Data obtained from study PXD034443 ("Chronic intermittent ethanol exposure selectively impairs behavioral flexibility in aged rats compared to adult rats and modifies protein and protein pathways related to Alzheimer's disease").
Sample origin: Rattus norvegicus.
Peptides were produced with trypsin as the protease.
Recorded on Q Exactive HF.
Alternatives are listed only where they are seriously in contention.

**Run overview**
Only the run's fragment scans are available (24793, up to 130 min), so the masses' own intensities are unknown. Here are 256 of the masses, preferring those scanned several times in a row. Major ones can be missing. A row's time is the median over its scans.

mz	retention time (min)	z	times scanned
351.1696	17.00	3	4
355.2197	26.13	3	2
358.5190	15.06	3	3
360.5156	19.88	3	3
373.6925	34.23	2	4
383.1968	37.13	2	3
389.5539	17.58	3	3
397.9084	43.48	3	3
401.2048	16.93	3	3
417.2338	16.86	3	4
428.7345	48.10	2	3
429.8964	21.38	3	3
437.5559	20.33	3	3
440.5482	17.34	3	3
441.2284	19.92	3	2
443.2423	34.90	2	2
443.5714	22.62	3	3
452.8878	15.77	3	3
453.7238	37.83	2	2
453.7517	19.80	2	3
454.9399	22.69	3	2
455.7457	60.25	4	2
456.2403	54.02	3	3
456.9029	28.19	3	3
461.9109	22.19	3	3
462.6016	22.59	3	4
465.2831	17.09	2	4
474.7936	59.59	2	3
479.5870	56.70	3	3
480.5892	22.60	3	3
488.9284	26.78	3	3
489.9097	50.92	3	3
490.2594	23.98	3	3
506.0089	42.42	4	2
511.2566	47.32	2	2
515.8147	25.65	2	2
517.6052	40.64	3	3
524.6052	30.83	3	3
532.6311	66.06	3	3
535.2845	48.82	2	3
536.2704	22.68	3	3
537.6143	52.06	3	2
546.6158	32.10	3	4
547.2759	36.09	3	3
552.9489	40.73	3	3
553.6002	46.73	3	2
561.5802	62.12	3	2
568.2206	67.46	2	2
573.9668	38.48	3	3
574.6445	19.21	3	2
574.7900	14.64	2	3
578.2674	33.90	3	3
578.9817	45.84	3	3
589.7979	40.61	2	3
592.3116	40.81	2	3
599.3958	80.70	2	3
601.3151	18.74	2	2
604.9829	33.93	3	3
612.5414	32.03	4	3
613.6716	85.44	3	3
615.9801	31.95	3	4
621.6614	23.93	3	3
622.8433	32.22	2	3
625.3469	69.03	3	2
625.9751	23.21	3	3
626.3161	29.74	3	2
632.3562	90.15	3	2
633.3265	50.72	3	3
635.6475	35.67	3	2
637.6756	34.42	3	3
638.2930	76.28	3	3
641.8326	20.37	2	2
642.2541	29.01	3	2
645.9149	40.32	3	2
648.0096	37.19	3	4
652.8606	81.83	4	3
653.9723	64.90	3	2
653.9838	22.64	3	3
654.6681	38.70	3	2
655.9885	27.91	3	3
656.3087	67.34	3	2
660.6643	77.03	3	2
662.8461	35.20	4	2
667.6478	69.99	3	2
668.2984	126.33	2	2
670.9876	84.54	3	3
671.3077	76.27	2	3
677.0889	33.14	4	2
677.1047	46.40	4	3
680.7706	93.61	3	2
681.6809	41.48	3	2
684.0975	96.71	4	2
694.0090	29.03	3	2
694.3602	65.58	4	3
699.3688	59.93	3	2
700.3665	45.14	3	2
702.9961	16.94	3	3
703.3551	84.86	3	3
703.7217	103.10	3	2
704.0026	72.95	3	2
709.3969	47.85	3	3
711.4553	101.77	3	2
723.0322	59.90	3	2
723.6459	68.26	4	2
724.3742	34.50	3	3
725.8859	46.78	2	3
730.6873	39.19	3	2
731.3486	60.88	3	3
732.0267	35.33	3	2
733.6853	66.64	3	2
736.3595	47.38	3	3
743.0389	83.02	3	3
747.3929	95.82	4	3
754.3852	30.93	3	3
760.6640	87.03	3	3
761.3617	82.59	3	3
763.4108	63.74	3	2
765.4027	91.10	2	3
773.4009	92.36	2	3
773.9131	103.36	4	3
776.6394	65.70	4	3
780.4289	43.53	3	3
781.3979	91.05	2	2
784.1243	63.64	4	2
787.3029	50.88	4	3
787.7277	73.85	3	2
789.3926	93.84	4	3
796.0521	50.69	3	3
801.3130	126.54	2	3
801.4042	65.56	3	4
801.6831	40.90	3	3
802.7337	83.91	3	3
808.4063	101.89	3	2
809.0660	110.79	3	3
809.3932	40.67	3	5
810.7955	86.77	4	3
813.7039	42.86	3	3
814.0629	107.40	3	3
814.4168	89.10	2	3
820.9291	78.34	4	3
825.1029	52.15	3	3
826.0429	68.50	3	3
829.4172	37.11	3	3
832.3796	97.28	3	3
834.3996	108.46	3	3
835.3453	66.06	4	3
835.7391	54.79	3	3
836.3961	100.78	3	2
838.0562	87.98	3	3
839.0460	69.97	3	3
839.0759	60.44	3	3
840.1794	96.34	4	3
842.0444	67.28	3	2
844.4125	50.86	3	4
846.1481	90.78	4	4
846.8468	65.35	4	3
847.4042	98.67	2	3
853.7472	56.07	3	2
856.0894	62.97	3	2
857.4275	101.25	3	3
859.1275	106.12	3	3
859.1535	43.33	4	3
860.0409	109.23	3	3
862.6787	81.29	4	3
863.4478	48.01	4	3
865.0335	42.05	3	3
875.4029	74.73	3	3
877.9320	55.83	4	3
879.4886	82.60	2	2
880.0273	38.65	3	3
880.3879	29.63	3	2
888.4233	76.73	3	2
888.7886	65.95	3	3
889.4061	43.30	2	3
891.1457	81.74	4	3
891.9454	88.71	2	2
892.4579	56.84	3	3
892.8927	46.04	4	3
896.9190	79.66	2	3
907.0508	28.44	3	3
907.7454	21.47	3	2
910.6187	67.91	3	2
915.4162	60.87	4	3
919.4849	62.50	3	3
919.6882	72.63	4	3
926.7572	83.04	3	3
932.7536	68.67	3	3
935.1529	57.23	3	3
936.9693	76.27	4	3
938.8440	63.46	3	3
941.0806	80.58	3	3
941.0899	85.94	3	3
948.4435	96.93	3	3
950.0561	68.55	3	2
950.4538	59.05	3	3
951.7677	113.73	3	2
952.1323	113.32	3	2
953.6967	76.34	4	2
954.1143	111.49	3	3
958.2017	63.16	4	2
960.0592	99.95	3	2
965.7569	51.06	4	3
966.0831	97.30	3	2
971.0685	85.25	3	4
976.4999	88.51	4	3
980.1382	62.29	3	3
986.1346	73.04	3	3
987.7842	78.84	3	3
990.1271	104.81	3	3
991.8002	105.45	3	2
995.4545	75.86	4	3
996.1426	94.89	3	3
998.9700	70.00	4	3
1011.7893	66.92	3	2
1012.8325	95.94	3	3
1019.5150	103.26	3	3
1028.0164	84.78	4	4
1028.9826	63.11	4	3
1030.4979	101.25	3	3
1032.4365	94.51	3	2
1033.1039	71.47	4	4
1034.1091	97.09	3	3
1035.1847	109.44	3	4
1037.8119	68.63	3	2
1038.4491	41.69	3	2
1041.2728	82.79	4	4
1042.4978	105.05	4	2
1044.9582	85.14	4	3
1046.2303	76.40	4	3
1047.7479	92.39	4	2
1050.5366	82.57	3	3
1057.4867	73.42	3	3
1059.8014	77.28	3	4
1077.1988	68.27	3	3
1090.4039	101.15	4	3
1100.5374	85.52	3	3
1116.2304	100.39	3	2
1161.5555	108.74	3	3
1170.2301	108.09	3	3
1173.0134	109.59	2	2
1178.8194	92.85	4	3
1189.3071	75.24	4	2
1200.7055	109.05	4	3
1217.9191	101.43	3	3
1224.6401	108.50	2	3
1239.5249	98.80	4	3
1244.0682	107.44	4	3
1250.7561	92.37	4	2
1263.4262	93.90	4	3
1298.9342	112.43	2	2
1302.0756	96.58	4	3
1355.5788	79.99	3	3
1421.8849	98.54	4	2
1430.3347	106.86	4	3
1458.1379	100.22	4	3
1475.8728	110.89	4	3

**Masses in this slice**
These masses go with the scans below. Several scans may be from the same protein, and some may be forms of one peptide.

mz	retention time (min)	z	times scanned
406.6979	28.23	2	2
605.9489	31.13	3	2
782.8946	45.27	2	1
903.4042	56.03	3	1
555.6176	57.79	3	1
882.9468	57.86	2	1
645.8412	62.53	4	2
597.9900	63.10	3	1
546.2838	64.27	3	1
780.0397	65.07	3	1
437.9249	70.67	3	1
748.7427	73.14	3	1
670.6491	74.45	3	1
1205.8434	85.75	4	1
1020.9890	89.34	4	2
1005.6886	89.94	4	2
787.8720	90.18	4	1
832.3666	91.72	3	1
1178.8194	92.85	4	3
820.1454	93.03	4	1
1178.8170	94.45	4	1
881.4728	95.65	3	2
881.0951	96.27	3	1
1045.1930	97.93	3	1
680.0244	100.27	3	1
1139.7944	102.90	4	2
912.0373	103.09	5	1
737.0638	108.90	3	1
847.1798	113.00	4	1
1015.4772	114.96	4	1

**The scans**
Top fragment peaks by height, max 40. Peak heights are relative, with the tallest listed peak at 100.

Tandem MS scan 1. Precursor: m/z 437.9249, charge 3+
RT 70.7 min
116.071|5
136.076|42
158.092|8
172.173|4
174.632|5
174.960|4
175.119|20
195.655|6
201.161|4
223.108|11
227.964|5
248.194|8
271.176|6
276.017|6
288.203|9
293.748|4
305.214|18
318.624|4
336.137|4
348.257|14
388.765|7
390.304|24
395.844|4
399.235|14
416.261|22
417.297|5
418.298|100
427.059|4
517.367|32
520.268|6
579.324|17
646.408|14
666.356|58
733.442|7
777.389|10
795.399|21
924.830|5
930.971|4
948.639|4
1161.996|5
Proposed peptides:
1. (tmtpro)-IVESYQIR, 0.99
Fragment ions:
y1+	175.119
y2+	288.203
y3+	416.261
y4+	579.324
y5+	666.356
y6+	795.399
b1+	418.298
b2+	517.367
b3+	646.408
b4+	733.442
y1-NH3+	158.092
y2-NH3+	271.176
y3-NH3+	399.235
y6-H2O+	777.389
a1+	390.304
Y immonium	136.076
intact tag	305.214

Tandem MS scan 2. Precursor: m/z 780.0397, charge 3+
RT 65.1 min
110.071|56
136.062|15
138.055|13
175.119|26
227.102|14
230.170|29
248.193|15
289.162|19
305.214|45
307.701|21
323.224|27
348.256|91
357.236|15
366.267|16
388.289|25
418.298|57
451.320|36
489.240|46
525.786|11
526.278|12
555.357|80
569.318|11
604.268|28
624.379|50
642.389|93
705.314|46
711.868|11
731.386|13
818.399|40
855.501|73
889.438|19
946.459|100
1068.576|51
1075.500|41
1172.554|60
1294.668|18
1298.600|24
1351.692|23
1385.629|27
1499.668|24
Proposed peptides:
1. (tmtpro)-IHSVNSGS(ph)PEGALTDAENR, 0.95
Fragment ions:
y1+	175.119
y2+	289.162
y4+	489.240
y5+	604.268
y6+	705.314
y7+	818.399
y8+	889.438
y9+	946.459
y10+	1075.500
y11+	1172.554
b1+	418.298
b2+	555.357
b3+	642.389
b5+	855.501
y13-H3PO4+	1298.600
y14-H3PO4+	1385.629
y15-H3PO4+	1499.668
b3-H2O+	624.379
b8-H3PO4+	1068.576
b10-H3PO4+	1294.668
b11-H3PO4+	1351.692
b12-H3PO4++	711.868
PE internal	227.102
H immonium	110.071
intact tag	305.214

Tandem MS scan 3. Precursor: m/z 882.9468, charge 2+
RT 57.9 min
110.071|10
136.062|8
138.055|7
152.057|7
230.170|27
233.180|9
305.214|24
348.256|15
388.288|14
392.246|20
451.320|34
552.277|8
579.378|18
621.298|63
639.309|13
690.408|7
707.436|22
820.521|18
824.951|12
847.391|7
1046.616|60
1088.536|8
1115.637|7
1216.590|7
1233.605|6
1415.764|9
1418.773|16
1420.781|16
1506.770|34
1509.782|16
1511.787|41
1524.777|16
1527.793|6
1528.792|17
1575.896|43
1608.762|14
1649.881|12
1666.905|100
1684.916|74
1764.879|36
Proposed peptides:
1. (tmtpro)-SC(cam)S(ph)PELQQK(tmtpro), 0.99
Fragment ions:
y1+	451.320
y2+	579.378
y3+	707.436
y4+	820.521
y6+	1046.616
b1+	392.246
b2+	552.277
y3-NH3+	690.408
y7-H3PO4+	1115.637
b3-H3PO4+	621.298
b5-H3PO4+	847.391
b7-H3PO4+	1088.536
b8-H3PO4+	1216.590
precursor+	1764.879
intact tag	305.214

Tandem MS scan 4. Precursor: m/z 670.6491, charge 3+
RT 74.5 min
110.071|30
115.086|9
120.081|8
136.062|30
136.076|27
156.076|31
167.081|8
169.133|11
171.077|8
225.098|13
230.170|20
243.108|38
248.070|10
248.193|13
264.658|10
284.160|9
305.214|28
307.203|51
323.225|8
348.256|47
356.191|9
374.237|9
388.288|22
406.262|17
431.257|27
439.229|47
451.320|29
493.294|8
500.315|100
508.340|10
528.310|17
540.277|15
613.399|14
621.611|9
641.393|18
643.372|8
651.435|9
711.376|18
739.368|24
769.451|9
Proposed peptides:
1. (tmtpro)-GS(ph)PIQSC(cam)QDLTPVSH, 0.99
Fragment ions:
y1+	156.076
y2+	243.108
y4+	439.229
y5+	540.277
b4+	739.368
y2-H2O+	225.098
b2-H3PO4+	431.257
b3-H3PO4+	528.310
b4-H3PO4+	641.393
b5-H3PO4+	769.451
a4+	711.376
PVS internal	284.160
H immonium	110.071
intact tag	305.214

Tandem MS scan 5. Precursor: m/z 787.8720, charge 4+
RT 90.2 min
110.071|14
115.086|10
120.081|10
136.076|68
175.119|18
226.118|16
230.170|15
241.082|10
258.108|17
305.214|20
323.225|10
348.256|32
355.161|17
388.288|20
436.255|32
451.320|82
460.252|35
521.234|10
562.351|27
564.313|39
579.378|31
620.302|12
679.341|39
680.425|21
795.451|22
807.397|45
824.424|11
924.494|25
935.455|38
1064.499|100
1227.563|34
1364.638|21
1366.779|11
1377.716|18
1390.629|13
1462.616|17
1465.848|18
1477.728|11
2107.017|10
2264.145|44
Proposed peptides:
1. (tmtpro)-MQDQQEYYVTT(ph)PGAEVEDTQK(tmtpro), 0.80
2. (tmtpro)-MQDQQEYYVT(ph)TPGAEVEDTQK(tmtpro), 0.20
The peaks do not settle the modification site.
Fragment ions (top candidate):
y1+	451.320
y2+	579.378
y3+	680.425
y4+	795.451
y5+	924.494
y10+	1377.716
b1+	436.255
b2+	564.313
b3+	679.341
b4+	807.397
b5+	935.455
b6+	1064.499
b7+	1227.563
b8+	1390.629
y2-NH3+	562.351
PGA internal	226.118
QE internal	258.108
PGAE internal	355.161
Y immonium	136.076
intact tag	305.214

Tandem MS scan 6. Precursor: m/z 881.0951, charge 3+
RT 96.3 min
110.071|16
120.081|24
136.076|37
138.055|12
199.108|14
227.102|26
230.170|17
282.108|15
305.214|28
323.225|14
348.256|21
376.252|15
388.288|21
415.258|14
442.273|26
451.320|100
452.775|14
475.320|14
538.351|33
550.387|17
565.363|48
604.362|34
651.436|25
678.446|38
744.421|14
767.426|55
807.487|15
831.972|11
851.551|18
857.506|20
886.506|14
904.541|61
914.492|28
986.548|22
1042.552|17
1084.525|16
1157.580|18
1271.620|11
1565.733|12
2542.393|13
Proposed peptides:
1. (tmtpro)-AVEYFQDNSPDS(ph)PELNK(tmtpro), 0.55
2. (tmtpro)-AVEYFQDNS(ph)PDSPELNK(tmtpro), 0.45
The peaks do not settle the modification site.
Fragment ions (top candidate):
y1+	451.320
y2+	565.363
y3+	678.446
y4+	807.487
y5+	904.541
y5++	452.775
b1+	376.252
b2+	475.320
b3+	604.362
b4+	767.426
b5+	914.492
b6+	1042.552
b7+	1157.580
b8+	1271.620
y16-H3PO4++	1084.525
a1+	348.256
PE-CO internal	199.108
PE internal	227.102
F immonium	120.081
Y immonium	136.076
intact tag	305.214

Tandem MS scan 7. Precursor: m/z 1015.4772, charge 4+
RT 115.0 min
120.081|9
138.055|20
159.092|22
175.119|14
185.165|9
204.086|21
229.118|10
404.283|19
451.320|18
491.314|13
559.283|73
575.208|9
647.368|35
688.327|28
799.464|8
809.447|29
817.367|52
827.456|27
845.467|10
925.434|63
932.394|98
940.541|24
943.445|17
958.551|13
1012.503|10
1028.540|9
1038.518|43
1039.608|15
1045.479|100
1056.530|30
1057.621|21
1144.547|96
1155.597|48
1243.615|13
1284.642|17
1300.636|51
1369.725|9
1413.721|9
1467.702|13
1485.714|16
Proposed peptides:
1. (tmtpro)-VSSS(ph)PTLVENSLEQSEWGSEDLGVVIDEEPASER, 0.70
2. (tmtpro)-VSS(ph)SPTLVENSLEQSEWGSEDLGVVIDEEPASER, 0.25
The peaks do not settle the modification site.
Fragment ions (top candidate):
y1+	175.119
y5+	559.283
y6+	688.327
y7+	817.367
y8+	932.394
y9+	1045.479
y10+	1144.547
y11+	1243.615
y12+	1300.636
y13+	1413.721
b1+	404.283
b2+	491.314
b6+	943.445
b7+	1056.530
b8+	1155.597
b9+	1284.642
b11+	1485.714
b4-H3PO4+	647.368
b6-H3PO4+	845.467
b6-H2O+	925.434
b7-H3PO4+	958.551
b7-H2O+	1038.518
b8-H3PO4+	1057.621
b11-H2O+	1467.702
a7+	1028.540
VE internal	229.118
W immonium	159.092

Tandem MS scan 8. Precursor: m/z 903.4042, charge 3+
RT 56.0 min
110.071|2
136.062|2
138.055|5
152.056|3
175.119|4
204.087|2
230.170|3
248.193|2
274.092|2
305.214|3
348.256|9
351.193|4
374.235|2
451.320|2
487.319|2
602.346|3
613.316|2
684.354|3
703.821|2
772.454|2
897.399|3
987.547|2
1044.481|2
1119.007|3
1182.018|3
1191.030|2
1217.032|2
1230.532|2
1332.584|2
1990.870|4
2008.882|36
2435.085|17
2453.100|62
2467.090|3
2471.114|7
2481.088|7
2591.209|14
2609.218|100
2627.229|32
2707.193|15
Proposed peptides:
1. (tmtpro)-S(ph)LDGLSGAC(cam)GGGGSSSSGEAGAGGGRR, 0.90
Fragment ions:
y1+	175.119
y8++	351.193
y17++	703.821
y24+	2008.882
y26++	1119.007
y7-NH3+	613.316
y8-NH3+	684.354
y12-NH3+	1044.481
y16-NH3+	1332.584
y24-H2O+	1990.870
b2-H3PO4+	487.319
b3-H3PO4+	602.346
b5-H3PO4+	772.454
b8-H3PO4+	987.547
precursor-H2O+++	897.399
intact tag	305.214

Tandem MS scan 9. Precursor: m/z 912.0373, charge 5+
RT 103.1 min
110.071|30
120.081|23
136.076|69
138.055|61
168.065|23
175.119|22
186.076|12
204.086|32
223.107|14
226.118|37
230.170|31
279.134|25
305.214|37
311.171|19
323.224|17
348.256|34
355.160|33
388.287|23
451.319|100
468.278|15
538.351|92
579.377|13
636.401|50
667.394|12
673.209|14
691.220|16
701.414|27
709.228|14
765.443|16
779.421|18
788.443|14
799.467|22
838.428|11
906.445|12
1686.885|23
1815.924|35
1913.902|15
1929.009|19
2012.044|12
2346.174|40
Proposed peptides:
1. (tmtpro)-YVS(ph)SDGTEK(tmtpro)EEITMQGMPQEPVNIEDGDSYSK(tmtpro), 0.45
2. (tmtpro)-YVSS(ph)DGTEK(tmtpro)EEITMQGMPQEPVNIEDGDSYSK(tmtpro), 0.30
3. (tmtpro)-YVSSDGT(ph)EK(tmtpro)EEITMQGMPQEPVNIEDGDSYSK(tmtpro), 0.10
The peaks do not settle the modification site.
Fragment ions (top candidate):
y1+	451.319
y2+	538.351
y3+	701.414
y4+	788.443
b1+	468.278
b11+	1913.902
b5-H3PO4+	838.428
b9-H3PO4++	779.421
b10-H3PO4+	1686.885
b11-H3PO4+	1815.924
b12-H3PO4+	1929.009
b16-H3PO4+	2346.174
PQ internal	226.118
PVN internal	311.171
PQE internal	355.160
Y immonium	136.076
intact tag	305.214

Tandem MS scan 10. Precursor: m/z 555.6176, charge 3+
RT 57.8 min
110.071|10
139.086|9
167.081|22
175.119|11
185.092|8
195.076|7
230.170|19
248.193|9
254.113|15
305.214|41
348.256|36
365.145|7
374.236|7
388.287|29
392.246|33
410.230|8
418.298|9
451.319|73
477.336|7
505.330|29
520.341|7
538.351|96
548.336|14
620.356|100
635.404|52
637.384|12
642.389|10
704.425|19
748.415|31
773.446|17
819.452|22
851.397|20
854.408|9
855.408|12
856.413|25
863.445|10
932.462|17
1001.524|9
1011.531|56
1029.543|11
Proposed peptides:
1. (tmtpro)-SLDQDS(ph)PSK(tmtpro), 0.99
Fragment ions:
y1+	451.319
y2+	538.351
y3+	635.404
b1+	392.246
b2+	505.330
b3+	620.356
b4+	748.415
b5+	863.445
y2-H2O+	520.341
y4-H3PO4+	704.425
y5-H3PO4+	819.452
y5-H3PO4++	410.230
b6-H3PO4+	932.462
a2+	477.336
PS-H2O internal	167.081
PS internal	185.092
intact tag	305.214

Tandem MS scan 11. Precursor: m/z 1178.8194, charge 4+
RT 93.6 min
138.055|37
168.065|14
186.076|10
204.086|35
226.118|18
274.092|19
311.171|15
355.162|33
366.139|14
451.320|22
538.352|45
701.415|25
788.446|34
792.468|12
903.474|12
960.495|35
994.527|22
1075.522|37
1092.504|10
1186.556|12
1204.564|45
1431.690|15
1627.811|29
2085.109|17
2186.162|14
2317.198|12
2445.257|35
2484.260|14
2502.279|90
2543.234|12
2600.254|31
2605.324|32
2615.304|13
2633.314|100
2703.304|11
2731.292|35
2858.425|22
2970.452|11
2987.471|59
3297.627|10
Proposed peptides:
1. (tmtpro)-RYVS(ph)SDGTEK(tmtpro)EEITMQGMPQEPVNIEDGDSYSK(tmtpro), 0.75
2. (tmtpro)-RYVSS(ph)DGTEK(tmtpro)EEITMQGMPQEPVNIEDGDSYSK(tmtpro), 0.20
The peaks do not settle the modification site.
Fragment ions (top candidate):
y1+	451.320
y2+	538.352
y3+	701.415
y4+	788.446
y5+	903.474
y6+	960.495
y7+	1075.522
y8+	1204.564
y10+	1431.690
y12+	1627.811
b6+	1092.504
b16+	2543.234
b17+	2600.254
b18+	2731.292
y8-H2O+	1186.556
b4-H3PO4+	792.468
b6-H3PO4+	994.527
b13-H3PO4+	2085.109
b14-H3PO4+	2186.162
b15-H3PO4+	2317.198
b16-H3PO4+	2445.257
b17-H3PO4+	2502.279
b18-H3PO4+	2633.314
b20-H3PO4+	2858.425
b21-H3PO4+	2987.471
b24-H3PO4+	3297.627
a18+	2703.304
PQ internal	226.118
PVN internal	311.171
PQE internal	355.162

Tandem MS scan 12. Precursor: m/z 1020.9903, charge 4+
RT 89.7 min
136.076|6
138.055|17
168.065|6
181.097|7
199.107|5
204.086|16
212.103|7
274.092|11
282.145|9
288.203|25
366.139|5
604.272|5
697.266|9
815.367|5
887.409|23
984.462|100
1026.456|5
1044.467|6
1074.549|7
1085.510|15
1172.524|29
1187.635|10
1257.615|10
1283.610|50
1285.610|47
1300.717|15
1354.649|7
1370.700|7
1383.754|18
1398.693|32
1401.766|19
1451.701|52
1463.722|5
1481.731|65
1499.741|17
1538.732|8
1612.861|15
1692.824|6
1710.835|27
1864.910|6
Proposed peptides:
1. (tmtpro)-RGS(ph)ETEQLLTPNPGYGTQAGTSPAPTTPPEEEDLR, 0.70
2. (tmtpro)-RGSET(ph)EQLLTPNPGYGTQAGTSPAPTTPPEEEDLR, 0.20
The peaks do not settle the modification site.
Fragment ions (top candidate):
y2+	288.203
y7+	887.409
y8+	984.462
y9+	1085.510
y11+	1283.610
y12+	1354.649
y13+	1451.701
y14+	1538.732
b6+	1044.467
b7+	1172.524
b8+	1285.610
b9+	1398.693
b10+	1499.741
b12+	1710.835
b14+	1864.910
b6-H2O+	1026.456
b7-H3PO4+	1074.549
b8-H3PO4+	1187.635
b9-H3PO4+	1300.717
b10-H3PO4+	1401.766
b10-H2O+	1481.731
b12-H3PO4+	1612.861
b12-H2O+	1692.824
a8+	1257.615
a9+	1370.700
TP-H2O internal	181.097
TP internal	199.107
PN internal	212.103
PGYGTQ internal	604.272
PPEEED internal	697.266
Y immonium	136.076

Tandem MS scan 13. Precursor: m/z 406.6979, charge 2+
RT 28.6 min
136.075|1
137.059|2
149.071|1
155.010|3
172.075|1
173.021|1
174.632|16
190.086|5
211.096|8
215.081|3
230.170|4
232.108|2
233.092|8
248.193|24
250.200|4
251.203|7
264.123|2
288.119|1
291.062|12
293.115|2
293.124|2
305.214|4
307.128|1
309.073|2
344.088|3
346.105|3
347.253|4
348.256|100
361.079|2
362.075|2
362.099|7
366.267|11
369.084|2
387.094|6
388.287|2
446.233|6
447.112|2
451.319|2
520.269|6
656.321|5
Proposed peptides: not identified

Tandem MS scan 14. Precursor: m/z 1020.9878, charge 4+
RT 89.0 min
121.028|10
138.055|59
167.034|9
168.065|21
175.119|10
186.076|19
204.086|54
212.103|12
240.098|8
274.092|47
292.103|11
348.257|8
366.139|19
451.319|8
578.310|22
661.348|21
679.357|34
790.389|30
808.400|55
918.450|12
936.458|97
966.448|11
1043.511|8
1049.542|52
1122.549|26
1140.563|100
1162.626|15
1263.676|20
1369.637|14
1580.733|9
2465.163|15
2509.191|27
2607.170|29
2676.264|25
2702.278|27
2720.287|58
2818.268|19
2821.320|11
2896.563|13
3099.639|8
Proposed peptides:
1. (tmtpro)-GSETEQLLTPNPGYGTQAGTS(ph)PAPTTPPEEEDLRR, 0.35
2. (tmtpro)-GSETEQLLTPNPGYGTQAGTSPAPTT(ph)PPEEEDLRR, 0.30
3. (tmtpro)-GSETEQLLTPNPGYGTQAGTSPAPT(ph)TPPEEEDLRR, 0.10
4. (tmtpro)-GSETEQLLTPNPGYGT(ph)QAGTSPAPTTPPEEEDLRR, 0.10
The peaks do not settle the modification site.
Fragment ions (top candidate):
y1+	175.119
y8+	1043.511
y9+	1140.563
y24+	2607.170
y26+	2818.268
b3+	578.310
b4+	679.357
b5+	808.400
b6+	936.458
b7+	1049.542
b8+	1162.626
b9+	1263.676
y9-H2O+	1122.549
y24-H3PO4+	2509.191
y26-H3PO4+	2720.287
y27-H3PO4+	2821.320
b4-H2O+	661.348
b5-H2O+	790.389
b6-H2O+	918.450
PN internal	212.103

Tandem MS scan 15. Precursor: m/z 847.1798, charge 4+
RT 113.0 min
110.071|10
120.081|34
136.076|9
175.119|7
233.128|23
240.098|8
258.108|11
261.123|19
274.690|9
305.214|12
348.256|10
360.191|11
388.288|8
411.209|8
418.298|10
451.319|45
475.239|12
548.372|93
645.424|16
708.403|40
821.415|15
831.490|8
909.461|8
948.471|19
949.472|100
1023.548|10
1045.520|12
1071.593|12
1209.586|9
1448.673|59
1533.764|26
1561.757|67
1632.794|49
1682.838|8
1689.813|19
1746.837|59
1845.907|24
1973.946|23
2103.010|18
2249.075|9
Proposed peptides:
1. (tmtpro)-AIHM(ox)ALNC(cam)C(cam)GIAGGVEQFISDIC(cam)PK(tmtpro), 0.98
Fragment ions:
y1+	451.319
y2+	548.372
y2++	274.690
y3+	708.403
y6+	1023.548
b7+	1071.593
b10+	1448.673
b11+	1561.757
b12+	1632.794
b13+	1689.813
b14+	1746.837
b15+	1845.907
b17+	2103.010
b14-CH4SO+	1682.838
a1+	348.256
a11+	1533.764
EQ-H2O internal	240.098
EQ internal	258.108
H immonium	110.071
F immonium	120.081
intact tag	305.214

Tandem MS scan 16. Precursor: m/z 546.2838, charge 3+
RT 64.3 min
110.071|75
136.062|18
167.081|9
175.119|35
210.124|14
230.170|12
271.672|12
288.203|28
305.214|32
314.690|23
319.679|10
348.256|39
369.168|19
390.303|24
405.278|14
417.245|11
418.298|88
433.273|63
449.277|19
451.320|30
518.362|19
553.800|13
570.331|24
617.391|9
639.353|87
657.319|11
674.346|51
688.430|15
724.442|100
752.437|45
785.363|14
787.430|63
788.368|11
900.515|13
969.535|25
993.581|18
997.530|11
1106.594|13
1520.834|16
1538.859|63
Proposed peptides:
1. (tmtpro)-QHS(ph)LLQEELR, 0.99
Fragment ions:
y1+	175.119
y2+	288.203
y3+	417.245
y5+	674.346
y6+	787.430
y7+	900.515
b1+	433.273
b2+	570.331
b3++	369.168
y5-NH3+	657.319
y8-H3PO4+	969.535
y9-H3PO4+	1106.594
y9-H3PO4++	553.800
b3-H3PO4+	639.353
b4-H3PO4+	752.437
b6-H3PO4+	993.581
a1+	405.278
H immonium	110.071
intact tag	305.214

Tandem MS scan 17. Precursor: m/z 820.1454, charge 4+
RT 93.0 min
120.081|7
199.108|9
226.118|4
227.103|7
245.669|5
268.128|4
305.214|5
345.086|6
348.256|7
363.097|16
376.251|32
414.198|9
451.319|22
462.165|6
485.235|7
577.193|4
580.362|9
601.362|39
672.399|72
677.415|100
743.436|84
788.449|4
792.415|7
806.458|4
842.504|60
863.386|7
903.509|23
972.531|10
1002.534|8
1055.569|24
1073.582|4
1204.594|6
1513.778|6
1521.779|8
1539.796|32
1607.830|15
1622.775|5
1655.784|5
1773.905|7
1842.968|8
Proposed peptides:
1. (tmtpro)-APQAAVC(cam)SDVDGFPTSQATS(ph)PEPEK(tmtpro), 0.95
Fragment ions:
y1+	451.319
y2+	580.362
y3+	677.415
y4+	806.458
y5+	903.509
y12+	1655.784
b1+	376.251
b3+	601.362
b4+	672.399
b5+	743.436
b6+	842.504
b7+	1002.534
b9+	1204.594
b13+	1622.775
y4-H2O+	788.449
y6-H3PO4+	972.531
y7-H3PO4+	1073.582
a1+	348.256
PT internal	199.108
PQ internal	226.118
PE internal	227.103
C(cam)SD-H2O internal	345.086
C(cam)SD internal	363.097
PTSQ internal	414.198
VC(cam)SD internal	462.165
PTSQA internal	485.235
F immonium	120.081
intact tag	305.214

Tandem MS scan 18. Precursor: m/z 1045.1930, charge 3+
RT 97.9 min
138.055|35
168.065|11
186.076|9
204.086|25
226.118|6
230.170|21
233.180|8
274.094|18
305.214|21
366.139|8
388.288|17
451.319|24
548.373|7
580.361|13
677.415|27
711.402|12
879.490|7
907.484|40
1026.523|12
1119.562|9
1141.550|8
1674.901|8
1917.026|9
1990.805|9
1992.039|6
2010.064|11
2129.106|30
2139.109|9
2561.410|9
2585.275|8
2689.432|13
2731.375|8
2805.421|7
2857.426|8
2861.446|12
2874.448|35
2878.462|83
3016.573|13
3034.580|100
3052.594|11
Proposed peptides:
1. (ac)-S(ph)YAEK(tmtpro)PDEITK(tmtpro)DEWMEK(tmtpro), 0.99
Fragment ions:
y1+	451.319
y2+	580.361
y3+	711.402
y5+	1026.523
y6+	1141.550
y8+	1674.901
y10+	1917.026
y12+	2129.106
y13+	2561.410
b5-H3PO4+	907.484
b7-H3PO4+	1119.562
b12-H3PO4+	2010.064
b13-H3PO4+	2139.109
b16-H3PO4+	2585.275
intact tag	305.214

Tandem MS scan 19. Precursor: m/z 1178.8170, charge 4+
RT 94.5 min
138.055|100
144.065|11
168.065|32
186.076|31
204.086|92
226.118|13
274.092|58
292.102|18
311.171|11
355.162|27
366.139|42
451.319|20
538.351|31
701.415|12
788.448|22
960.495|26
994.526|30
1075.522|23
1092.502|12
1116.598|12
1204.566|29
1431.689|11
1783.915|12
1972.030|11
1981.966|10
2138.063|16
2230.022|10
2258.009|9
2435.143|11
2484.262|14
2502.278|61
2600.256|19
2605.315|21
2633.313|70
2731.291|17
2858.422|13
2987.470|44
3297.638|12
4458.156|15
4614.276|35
Proposed peptides:
1. (tmtpro)-RYVS(ph)SDGTEK(tmtpro)EEITMQGMPQEPVNIEDGDSYSK(tmtpro), 0.55
2. (tmtpro)-RYVSS(ph)DGTEK(tmtpro)EEITMQGMPQEPVNIEDGDSYSK(tmtpro), 0.30
The peaks do not settle the modification site.
Fragment ions (top candidate):
y1+	451.319
y2+	538.351
y3+	701.415
y4+	788.448
y6+	960.495
y7+	1075.522
y8+	1204.566
y10+	1431.689
y15+	1981.966
b6+	1092.502
b17+	2600.256
b18+	2731.291
b6-H3PO4+	994.526
b12-H3PO4+	1972.030
b17-H3PO4+	2502.278
b18-H3PO4+	2633.313
b20-H3PO4+	2858.422
b21-H3PO4+	2987.470
b24-H3PO4+	3297.638
PQ internal	226.118
PVN internal	311.171
PQE internal	355.162

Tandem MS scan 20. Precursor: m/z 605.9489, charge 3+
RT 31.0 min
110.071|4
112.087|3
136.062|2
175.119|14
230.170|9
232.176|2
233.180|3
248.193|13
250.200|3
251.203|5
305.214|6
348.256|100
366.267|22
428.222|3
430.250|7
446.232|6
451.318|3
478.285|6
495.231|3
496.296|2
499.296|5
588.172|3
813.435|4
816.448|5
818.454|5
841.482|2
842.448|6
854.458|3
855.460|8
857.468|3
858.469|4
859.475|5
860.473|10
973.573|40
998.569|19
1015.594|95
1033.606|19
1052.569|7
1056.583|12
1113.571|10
Proposed peptides: not identified

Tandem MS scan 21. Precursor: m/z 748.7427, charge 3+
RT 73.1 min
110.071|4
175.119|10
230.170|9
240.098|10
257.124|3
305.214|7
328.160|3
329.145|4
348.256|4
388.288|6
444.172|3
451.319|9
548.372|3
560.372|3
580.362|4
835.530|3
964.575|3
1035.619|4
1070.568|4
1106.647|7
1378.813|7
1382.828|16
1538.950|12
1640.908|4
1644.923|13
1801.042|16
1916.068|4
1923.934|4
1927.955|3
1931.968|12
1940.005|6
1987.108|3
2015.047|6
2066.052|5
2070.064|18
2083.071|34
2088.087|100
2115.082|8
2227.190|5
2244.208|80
Proposed peptides:
1. (ac)-SQADFDK(tmtpro)AAEEVK(tmtpro)R, 0.99
Fragment ions:
y1+	175.119
y4+	835.530
y5+	964.575
y6+	1035.619
y7+	1106.647
y8+	1538.950
y10+	1801.042
y11+	1916.068
y12+	1987.108
b3+	329.145
b4+	444.172
b2-H2O+	240.098
precursor+	2244.208
intact tag	305.214

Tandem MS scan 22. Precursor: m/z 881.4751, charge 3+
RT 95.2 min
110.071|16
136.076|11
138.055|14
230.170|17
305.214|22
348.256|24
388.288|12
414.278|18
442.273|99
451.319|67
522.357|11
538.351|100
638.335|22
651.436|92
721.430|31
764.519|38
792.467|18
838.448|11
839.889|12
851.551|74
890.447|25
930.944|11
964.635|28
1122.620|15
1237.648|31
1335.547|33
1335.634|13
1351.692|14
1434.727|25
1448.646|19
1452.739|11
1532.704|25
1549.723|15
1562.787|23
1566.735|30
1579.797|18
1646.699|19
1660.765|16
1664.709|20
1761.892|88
Proposed peptides: unassigned

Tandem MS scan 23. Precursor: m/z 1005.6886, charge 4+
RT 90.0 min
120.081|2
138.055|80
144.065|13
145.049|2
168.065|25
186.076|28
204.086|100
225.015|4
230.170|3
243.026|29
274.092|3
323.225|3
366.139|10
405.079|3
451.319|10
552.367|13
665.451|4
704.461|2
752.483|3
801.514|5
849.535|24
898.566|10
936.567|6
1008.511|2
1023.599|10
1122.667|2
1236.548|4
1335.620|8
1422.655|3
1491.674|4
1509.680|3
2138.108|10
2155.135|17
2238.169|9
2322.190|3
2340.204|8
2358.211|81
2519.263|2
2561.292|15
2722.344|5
Proposed peptides:
1. (tmtpro)-GNYSC(cam)FVSSPSITK(tmtpro), glycosylated (about 1865 Da of glycan, composition uncertain), 0.90
Fragment ions:
y1+	451.319
y2+	552.367
y3+	665.451
y4+	752.483
y5+	849.535
y6+	936.567
y7+	1023.599
y8+	1122.667
oxonium HexNAc fragment	138.055
oxonium HexNAc fragment	144.065
oxonium HexNAc-2H2O	168.065
oxonium HexNAc-H2O	186.076
oxonium HexNAc	204.086
oxonium HexHexNAc	366.139
Y0+	2155.135
Y1+	2358.211
Y2+	2561.292
F immonium	120.081

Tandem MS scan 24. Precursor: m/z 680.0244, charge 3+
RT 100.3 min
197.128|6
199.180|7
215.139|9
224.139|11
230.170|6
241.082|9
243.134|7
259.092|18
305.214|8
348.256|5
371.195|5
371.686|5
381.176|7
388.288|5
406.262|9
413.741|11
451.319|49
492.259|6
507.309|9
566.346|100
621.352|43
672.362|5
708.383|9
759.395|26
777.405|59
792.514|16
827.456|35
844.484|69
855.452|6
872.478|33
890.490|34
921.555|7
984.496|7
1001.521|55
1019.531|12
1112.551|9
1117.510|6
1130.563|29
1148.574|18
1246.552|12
Proposed peptides:
1. (tmtpro)-TTNSS(ph)LEEIIDK(tmtpro), 0.98
Fragment ions:
y1+	451.319
y2+	566.346
y4+	792.514
y5+	921.555
b1+	406.262
b2+	507.309
b3+	621.352
b4+	708.383
b7+	1117.510
b8+	1246.552
b5-H3PO4+	777.405
b6-H3PO4+	890.490
b7-H3PO4+	1019.531
b8-H3PO4+	1148.574
LE-CO internal	215.139
EE-H2O internal	241.082
LE internal	243.134
EE internal	259.092
intact tag	305.214

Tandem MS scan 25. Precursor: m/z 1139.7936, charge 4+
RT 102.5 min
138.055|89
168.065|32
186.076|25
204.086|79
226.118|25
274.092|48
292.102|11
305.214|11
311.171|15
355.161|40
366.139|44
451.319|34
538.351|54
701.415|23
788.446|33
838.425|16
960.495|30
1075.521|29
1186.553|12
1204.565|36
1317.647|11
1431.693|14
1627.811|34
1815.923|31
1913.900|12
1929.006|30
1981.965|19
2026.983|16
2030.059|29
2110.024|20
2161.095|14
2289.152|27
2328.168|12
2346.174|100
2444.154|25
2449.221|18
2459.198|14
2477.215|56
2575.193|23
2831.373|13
Proposed peptides:
1. (tmtpro)-YVS(ph)SDGTEK(tmtpro)EEITMQGMPQEPVNIEDGDSYSK(tmtpro), 0.50
2. (tmtpro)-YVSS(ph)DGTEK(tmtpro)EEITMQGMPQEPVNIEDGDSYSK(tmtpro), 0.40
3. (tmtpro)-YVSSDGT(ph)EK(tmtpro)EEITMQGMPQEPVNIEDGDSYSK(tmtpro), 0.05
The peaks do not settle the modification site.
Fragment ions (top candidate):
y1+	451.319
y2+	538.351
y3+	701.415
y4+	788.446
y6+	960.495
y7+	1075.521
y8+	1204.565
y9+	1317.647
y10+	1431.693
y12+	1627.811
y15+	1981.965
b11+	1913.900
b12+	2026.983
b16+	2444.154
b17+	2575.193
y8-H2O+	1186.553
b5-H3PO4+	838.425
b11-H3PO4+	1815.923
b12-H3PO4+	1929.006
b13-H3PO4+	2030.059
b13-H2O+	2110.024
b14-H3PO4+	2161.095
b15-H3PO4+	2289.152
b16-H3PO4+	2346.174
b17-H3PO4+	2477.215
b20-H3PO4+	2831.373
PQ internal	226.118
PVN internal	311.171
PQE internal	355.161
intact tag	305.214

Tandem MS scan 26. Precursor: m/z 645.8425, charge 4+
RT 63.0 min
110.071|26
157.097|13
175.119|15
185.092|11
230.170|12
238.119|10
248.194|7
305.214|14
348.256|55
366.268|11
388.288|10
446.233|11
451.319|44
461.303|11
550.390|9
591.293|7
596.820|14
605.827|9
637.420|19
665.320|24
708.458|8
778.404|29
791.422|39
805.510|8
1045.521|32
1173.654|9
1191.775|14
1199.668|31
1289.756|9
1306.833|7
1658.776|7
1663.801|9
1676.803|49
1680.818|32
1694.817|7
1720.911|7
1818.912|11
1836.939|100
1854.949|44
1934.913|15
Proposed peptides:
1. (tmtpro)-K(tmtpro)TT(ph)PTPSTNSVLSTSTNR, 0.50
2. (tmtpro)-K(tmtpro)T(ph)TPTPSTNSVLSTSTNR, 0.10
The peaks do not settle the modification site.
Fragment ions (top candidate):
y1+	175.119
y6+	665.320
y7+	778.404
b3-H3PO4++	461.303
b5-H2O+	1199.668
intact tag	305.214

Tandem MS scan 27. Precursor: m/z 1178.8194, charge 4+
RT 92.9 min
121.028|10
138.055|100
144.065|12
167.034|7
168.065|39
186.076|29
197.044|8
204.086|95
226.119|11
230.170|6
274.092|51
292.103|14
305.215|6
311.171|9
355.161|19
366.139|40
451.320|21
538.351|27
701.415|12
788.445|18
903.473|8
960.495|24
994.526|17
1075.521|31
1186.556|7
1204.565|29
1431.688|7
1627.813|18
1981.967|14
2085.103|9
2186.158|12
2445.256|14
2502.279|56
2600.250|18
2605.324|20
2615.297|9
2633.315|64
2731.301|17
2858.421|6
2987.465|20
Proposed peptides:
1. (tmtpro)-RYVSS(ph)DGTEK(tmtpro)EEITMQGMPQEPVNIEDGDSYSK(tmtpro), 0.40
2. (tmtpro)-RYVS(ph)SDGTEK(tmtpro)EEITMQGMPQEPVNIEDGDSYSK(tmtpro), 0.35
3. (tmtpro)-RYVSSDGT(ph)EK(tmtpro)EEITMQGMPQEPVNIEDGDSYSK(tmtpro), 0.10
4. (tmtpro)-RYVSSDGTEK(tmtpro)EEIT(ph)MQGMPQEPVNIEDGDSYSK(tmtpro), 0.10
The peaks do not settle the modification site.
Fragment ions (top candidate):
y1+	451.320
y2+	538.351
y3+	701.415
y4+	788.445
y5+	903.473
y6+	960.495
y7+	1075.521
y8+	1204.565
y10+	1431.688
y12+	1627.813
y15+	1981.967
b17+	2600.250
b18+	2731.301
y8-H2O+	1186.556
b6-H3PO4+	994.526
b13-H3PO4+	2085.103
b14-H3PO4+	2186.158
b16-H3PO4+	2445.256
b17-H3PO4+	2502.279
b18-H3PO4+	2633.315
b20-H3PO4+	2858.421
b21-H3PO4+	2987.465
PQ internal	226.119
PVN internal	311.171
PQE internal	355.161
intact tag	305.215

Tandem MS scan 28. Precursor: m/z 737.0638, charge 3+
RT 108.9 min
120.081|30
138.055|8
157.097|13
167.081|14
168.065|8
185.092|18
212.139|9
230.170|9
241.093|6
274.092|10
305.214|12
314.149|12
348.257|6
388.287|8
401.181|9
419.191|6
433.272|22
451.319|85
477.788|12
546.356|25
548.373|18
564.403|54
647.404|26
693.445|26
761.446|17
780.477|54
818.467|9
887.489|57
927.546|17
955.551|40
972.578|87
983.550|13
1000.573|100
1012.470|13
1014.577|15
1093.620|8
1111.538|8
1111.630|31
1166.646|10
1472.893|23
Proposed peptides:
1. (tmtpro)-QLTNGS(ph)LPSFSELK(tmtpro), 0.99
Fragment ions:
y1+	451.319
y2+	564.403
y3+	693.445
y4+	780.477
y5+	927.546
y6+	1014.577
y7+	1111.630
b1+	433.272
b2+	546.356
b3+	647.404
b4+	761.446
b5+	818.467
y7-H2O+	1093.620
b6-H3PO4+	887.489
b7-H3PO4+	1000.573
PS-CO internal	157.097
PS-H2O internal	167.081
PS internal	185.092
PSFS internal	419.191
F immonium	120.081
intact tag	305.214

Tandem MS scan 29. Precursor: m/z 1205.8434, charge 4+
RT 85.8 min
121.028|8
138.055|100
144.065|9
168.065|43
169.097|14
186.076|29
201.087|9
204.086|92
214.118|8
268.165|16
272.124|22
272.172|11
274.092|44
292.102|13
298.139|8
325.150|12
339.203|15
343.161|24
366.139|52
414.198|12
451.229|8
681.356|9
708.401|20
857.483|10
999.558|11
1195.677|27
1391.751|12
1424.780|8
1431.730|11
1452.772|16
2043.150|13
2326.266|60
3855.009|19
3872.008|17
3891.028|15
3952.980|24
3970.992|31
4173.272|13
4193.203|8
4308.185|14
Proposed peptides: unassigned

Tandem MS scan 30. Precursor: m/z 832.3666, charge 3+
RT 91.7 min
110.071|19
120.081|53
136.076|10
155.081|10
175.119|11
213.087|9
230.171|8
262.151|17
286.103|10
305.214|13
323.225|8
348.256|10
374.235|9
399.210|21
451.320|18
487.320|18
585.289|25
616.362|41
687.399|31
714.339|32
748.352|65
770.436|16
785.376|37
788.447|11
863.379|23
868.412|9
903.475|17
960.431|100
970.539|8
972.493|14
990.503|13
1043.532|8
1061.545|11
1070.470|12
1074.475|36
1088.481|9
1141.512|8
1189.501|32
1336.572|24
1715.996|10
Proposed peptides:
1. (tmtpro)-S(ph)LEATDSAFDNPDYWHSR, 0.99
Fragment ions:
y1+	175.119
y2+	262.151
y3+	399.210
y5+	748.352
y6+	863.379
y7+	960.431
y8+	1074.475
y9+	1189.501
y10+	1336.572
b3+	714.339
b4+	785.376
b7+	1088.481
b2-H3PO4+	487.320
b3-H3PO4+	616.362
b4-H3PO4+	687.399
b5-H3PO4+	788.447
b5-H2O+	868.412
b6-H3PO4+	903.475
b7-H3PO4+	990.503
b7-H2O+	1070.470
b8-H3PO4+	1061.545
b8-H2O+	1141.512
PD internal	213.087
H immonium	110.071
F immonium	120.081
Y immonium	136.076
intact tag	305.214

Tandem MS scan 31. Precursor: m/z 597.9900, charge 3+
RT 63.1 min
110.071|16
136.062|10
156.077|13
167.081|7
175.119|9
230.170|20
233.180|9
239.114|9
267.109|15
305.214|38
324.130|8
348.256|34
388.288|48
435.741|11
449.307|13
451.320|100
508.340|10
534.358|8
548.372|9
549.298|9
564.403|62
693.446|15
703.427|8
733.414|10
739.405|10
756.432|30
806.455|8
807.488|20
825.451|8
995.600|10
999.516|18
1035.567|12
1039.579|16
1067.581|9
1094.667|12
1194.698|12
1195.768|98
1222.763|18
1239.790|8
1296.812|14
Proposed peptides:
1. (ac)-ASS(ph)QGK(tmtpro)NELK(tmtpro), 0.55
2. (ac)-AS(ph)SQGK(tmtpro)NELK(tmtpro), 0.45
The peaks do not settle the modification site.
Fragment ions (top candidate):
y1+	451.320
y2+	564.403
y3+	693.446
y4+	807.488
y5+	1239.790
y6+	1296.812
y5-NH3+	1222.763
GK(tmtpro)NE internal	733.414
intact tag	305.214

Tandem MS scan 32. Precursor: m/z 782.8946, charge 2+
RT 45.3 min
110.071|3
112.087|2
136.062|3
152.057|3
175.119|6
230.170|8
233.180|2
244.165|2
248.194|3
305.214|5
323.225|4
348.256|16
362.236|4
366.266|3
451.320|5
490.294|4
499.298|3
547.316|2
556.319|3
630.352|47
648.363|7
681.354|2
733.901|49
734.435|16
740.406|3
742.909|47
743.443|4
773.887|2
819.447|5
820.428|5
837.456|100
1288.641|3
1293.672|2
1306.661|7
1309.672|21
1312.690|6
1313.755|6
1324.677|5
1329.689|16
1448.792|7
Proposed peptides:
1. (tmtpro)-GQGT(ph)PPSGPAVGR, 0.99
Fragment ions:
y1+	175.119
y5+	499.298
y6+	556.319
y8+	740.406
y9+	837.456
b1+	362.236
b2+	490.294
b3+	547.316
y9-H2O+	819.447
y9-NH3+	820.428
b4-H3PO4+	630.352
precursor-H3PO4++	733.901
precursor-H2O++	773.887
R-NH3 immonium	112.087
intact tag	305.214

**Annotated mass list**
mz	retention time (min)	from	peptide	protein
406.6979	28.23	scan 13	not assigned	-
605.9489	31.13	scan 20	not assigned	-
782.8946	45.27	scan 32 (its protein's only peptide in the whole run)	(tmtpro)-GQGT(ph)PPSGPAVGR	Kmt2b (rests on one peptide)
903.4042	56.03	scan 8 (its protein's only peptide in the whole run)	(tmtpro)-S(ph)LDGLSGAC(cam)GGGGSSSSGEAGAGGGRR	Borcs6 (rests on one peptide)
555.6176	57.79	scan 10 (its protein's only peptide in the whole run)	(tmtpro)-SLDQDS(ph)PSK(tmtpro)	Bltp1 (rests on one peptide)
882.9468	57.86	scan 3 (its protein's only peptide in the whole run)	(tmtpro)-SC(cam)S(ph)PELQQK(tmtpro)	Cbr1 (rests on one peptide)
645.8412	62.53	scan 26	(tmtpro)-K(tmtpro)TT(ph)PTPSTNSVLSTSTNR (only a guess)	Mark2, if the peptide is right
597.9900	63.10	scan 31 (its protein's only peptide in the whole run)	(ac)-ASS(ph)QGK(tmtpro)NELK(tmtpro) (site uncertain)	Plcxd3 (rests on one peptide)
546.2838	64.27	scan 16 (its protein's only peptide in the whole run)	(tmtpro)-QHS(ph)LLQEELR	Arhgef2 (rests on one peptide)
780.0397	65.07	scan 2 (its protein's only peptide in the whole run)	(tmtpro)-IHSVNSGS(ph)PEGALTDAENR	Fam114a1 (rests on one peptide)
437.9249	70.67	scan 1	(tmtpro)-IVESYQIR	Cntn1
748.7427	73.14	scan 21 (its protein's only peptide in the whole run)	(ac)-SQADFDK(tmtpro)AAEEVK(tmtpro)R	Dbi (rests on one peptide)
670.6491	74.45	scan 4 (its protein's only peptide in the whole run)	(tmtpro)-GS(ph)PIQSC(cam)QDLTPVSH	Dcc (rests on one peptide)
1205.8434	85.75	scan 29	not assigned	-
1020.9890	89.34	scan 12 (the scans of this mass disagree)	(tmtpro)-RGS(ph)ETEQLLTPNPGYGTQAGTSPAPTTPPEEEDLR (site uncertain)	Mcoln1
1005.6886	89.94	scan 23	(tmtpro)-GNYSC(cam)FVSSPSITK(tmtpro) carrying about 1865 Da of N-glycan of unsettled composition	Cntn1
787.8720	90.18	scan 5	(tmtpro)-MQDQQEYYVTT(ph)PGAEVEDTQK(tmtpro) (site uncertain)	Ank2
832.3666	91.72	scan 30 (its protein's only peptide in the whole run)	(tmtpro)-S(ph)LEATDSAFDNPDYWHSR	Erbb3 (rests on one peptide)
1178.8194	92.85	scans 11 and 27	(tmtpro)-RYVS(ph)SDGTEK(tmtpro)EEITMQGMPQEPVNIEDGDSYSK(tmtpro) (site uncertain)	Ank2
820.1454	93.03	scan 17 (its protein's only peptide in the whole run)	(tmtpro)-APQAAVC(cam)SDVDGFPTSQATS(ph)PEPEK(tmtpro)	Jcad (rests on one peptide)
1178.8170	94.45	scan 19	(tmtpro)-RYVS(ph)SDGTEK(tmtpro)EEITMQGMPQEPVNIEDGDSYSK(tmtpro) (site uncertain)	Ank2
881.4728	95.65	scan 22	not assigned	-
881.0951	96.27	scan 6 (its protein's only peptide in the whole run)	(tmtpro)-AVEYFQDNSPDS(ph)PELNK(tmtpro) (site uncertain)	Exoc7 (rests on one peptide)
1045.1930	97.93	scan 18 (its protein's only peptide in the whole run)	(ac)-S(ph)YAEK(tmtpro)PDEITK(tmtpro)DEWMEK(tmtpro)	Gid8 (rests on one peptide)
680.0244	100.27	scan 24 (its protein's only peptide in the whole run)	(tmtpro)-TTNSS(ph)LEEIIDK(tmtpro)	Vps13c (rests on one peptide)
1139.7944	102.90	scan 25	(tmtpro)-YVS(ph)SDGTEK(tmtpro)EEITMQGMPQEPVNIEDGDSYSK(tmtpro) (site uncertain)	Ank2
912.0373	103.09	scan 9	(tmtpro)-YVS(ph)SDGTEK(tmtpro)EEITMQGMPQEPVNIEDGDSYSK(tmtpro) (site uncertain)	Ank2
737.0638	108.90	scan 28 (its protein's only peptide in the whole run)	(tmtpro)-QLTNGS(ph)LPSFSELK(tmtpro)	Hrh1 (rests on one peptide)
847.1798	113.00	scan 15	(tmtpro)-AIHM(ox)ALNC(cam)C(cam)GIAGGVEQFISDIC(cam)PK(tmtpro)	Cd9
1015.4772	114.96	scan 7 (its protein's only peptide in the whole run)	(tmtpro)-VSSS(ph)PTLVENSLEQSEWGSEDLGVVIDEEPASER (site uncertain)	Eml4 (rests on one peptide)

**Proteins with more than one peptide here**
- Scans 1 and 23: 2 peptides of Contactin-1 (Cntn1, Q63198). These scans cover residues 207-220 and 838-845 of its 1021 residues.
- Scans 5, 9, 11, 19, 25 and 27: 3 peptides of Ankyrin 2 (Ank2, A0A0G2KAS9). These scans cover residues 3762-3782 and 3901-3933 of its 4013 residues.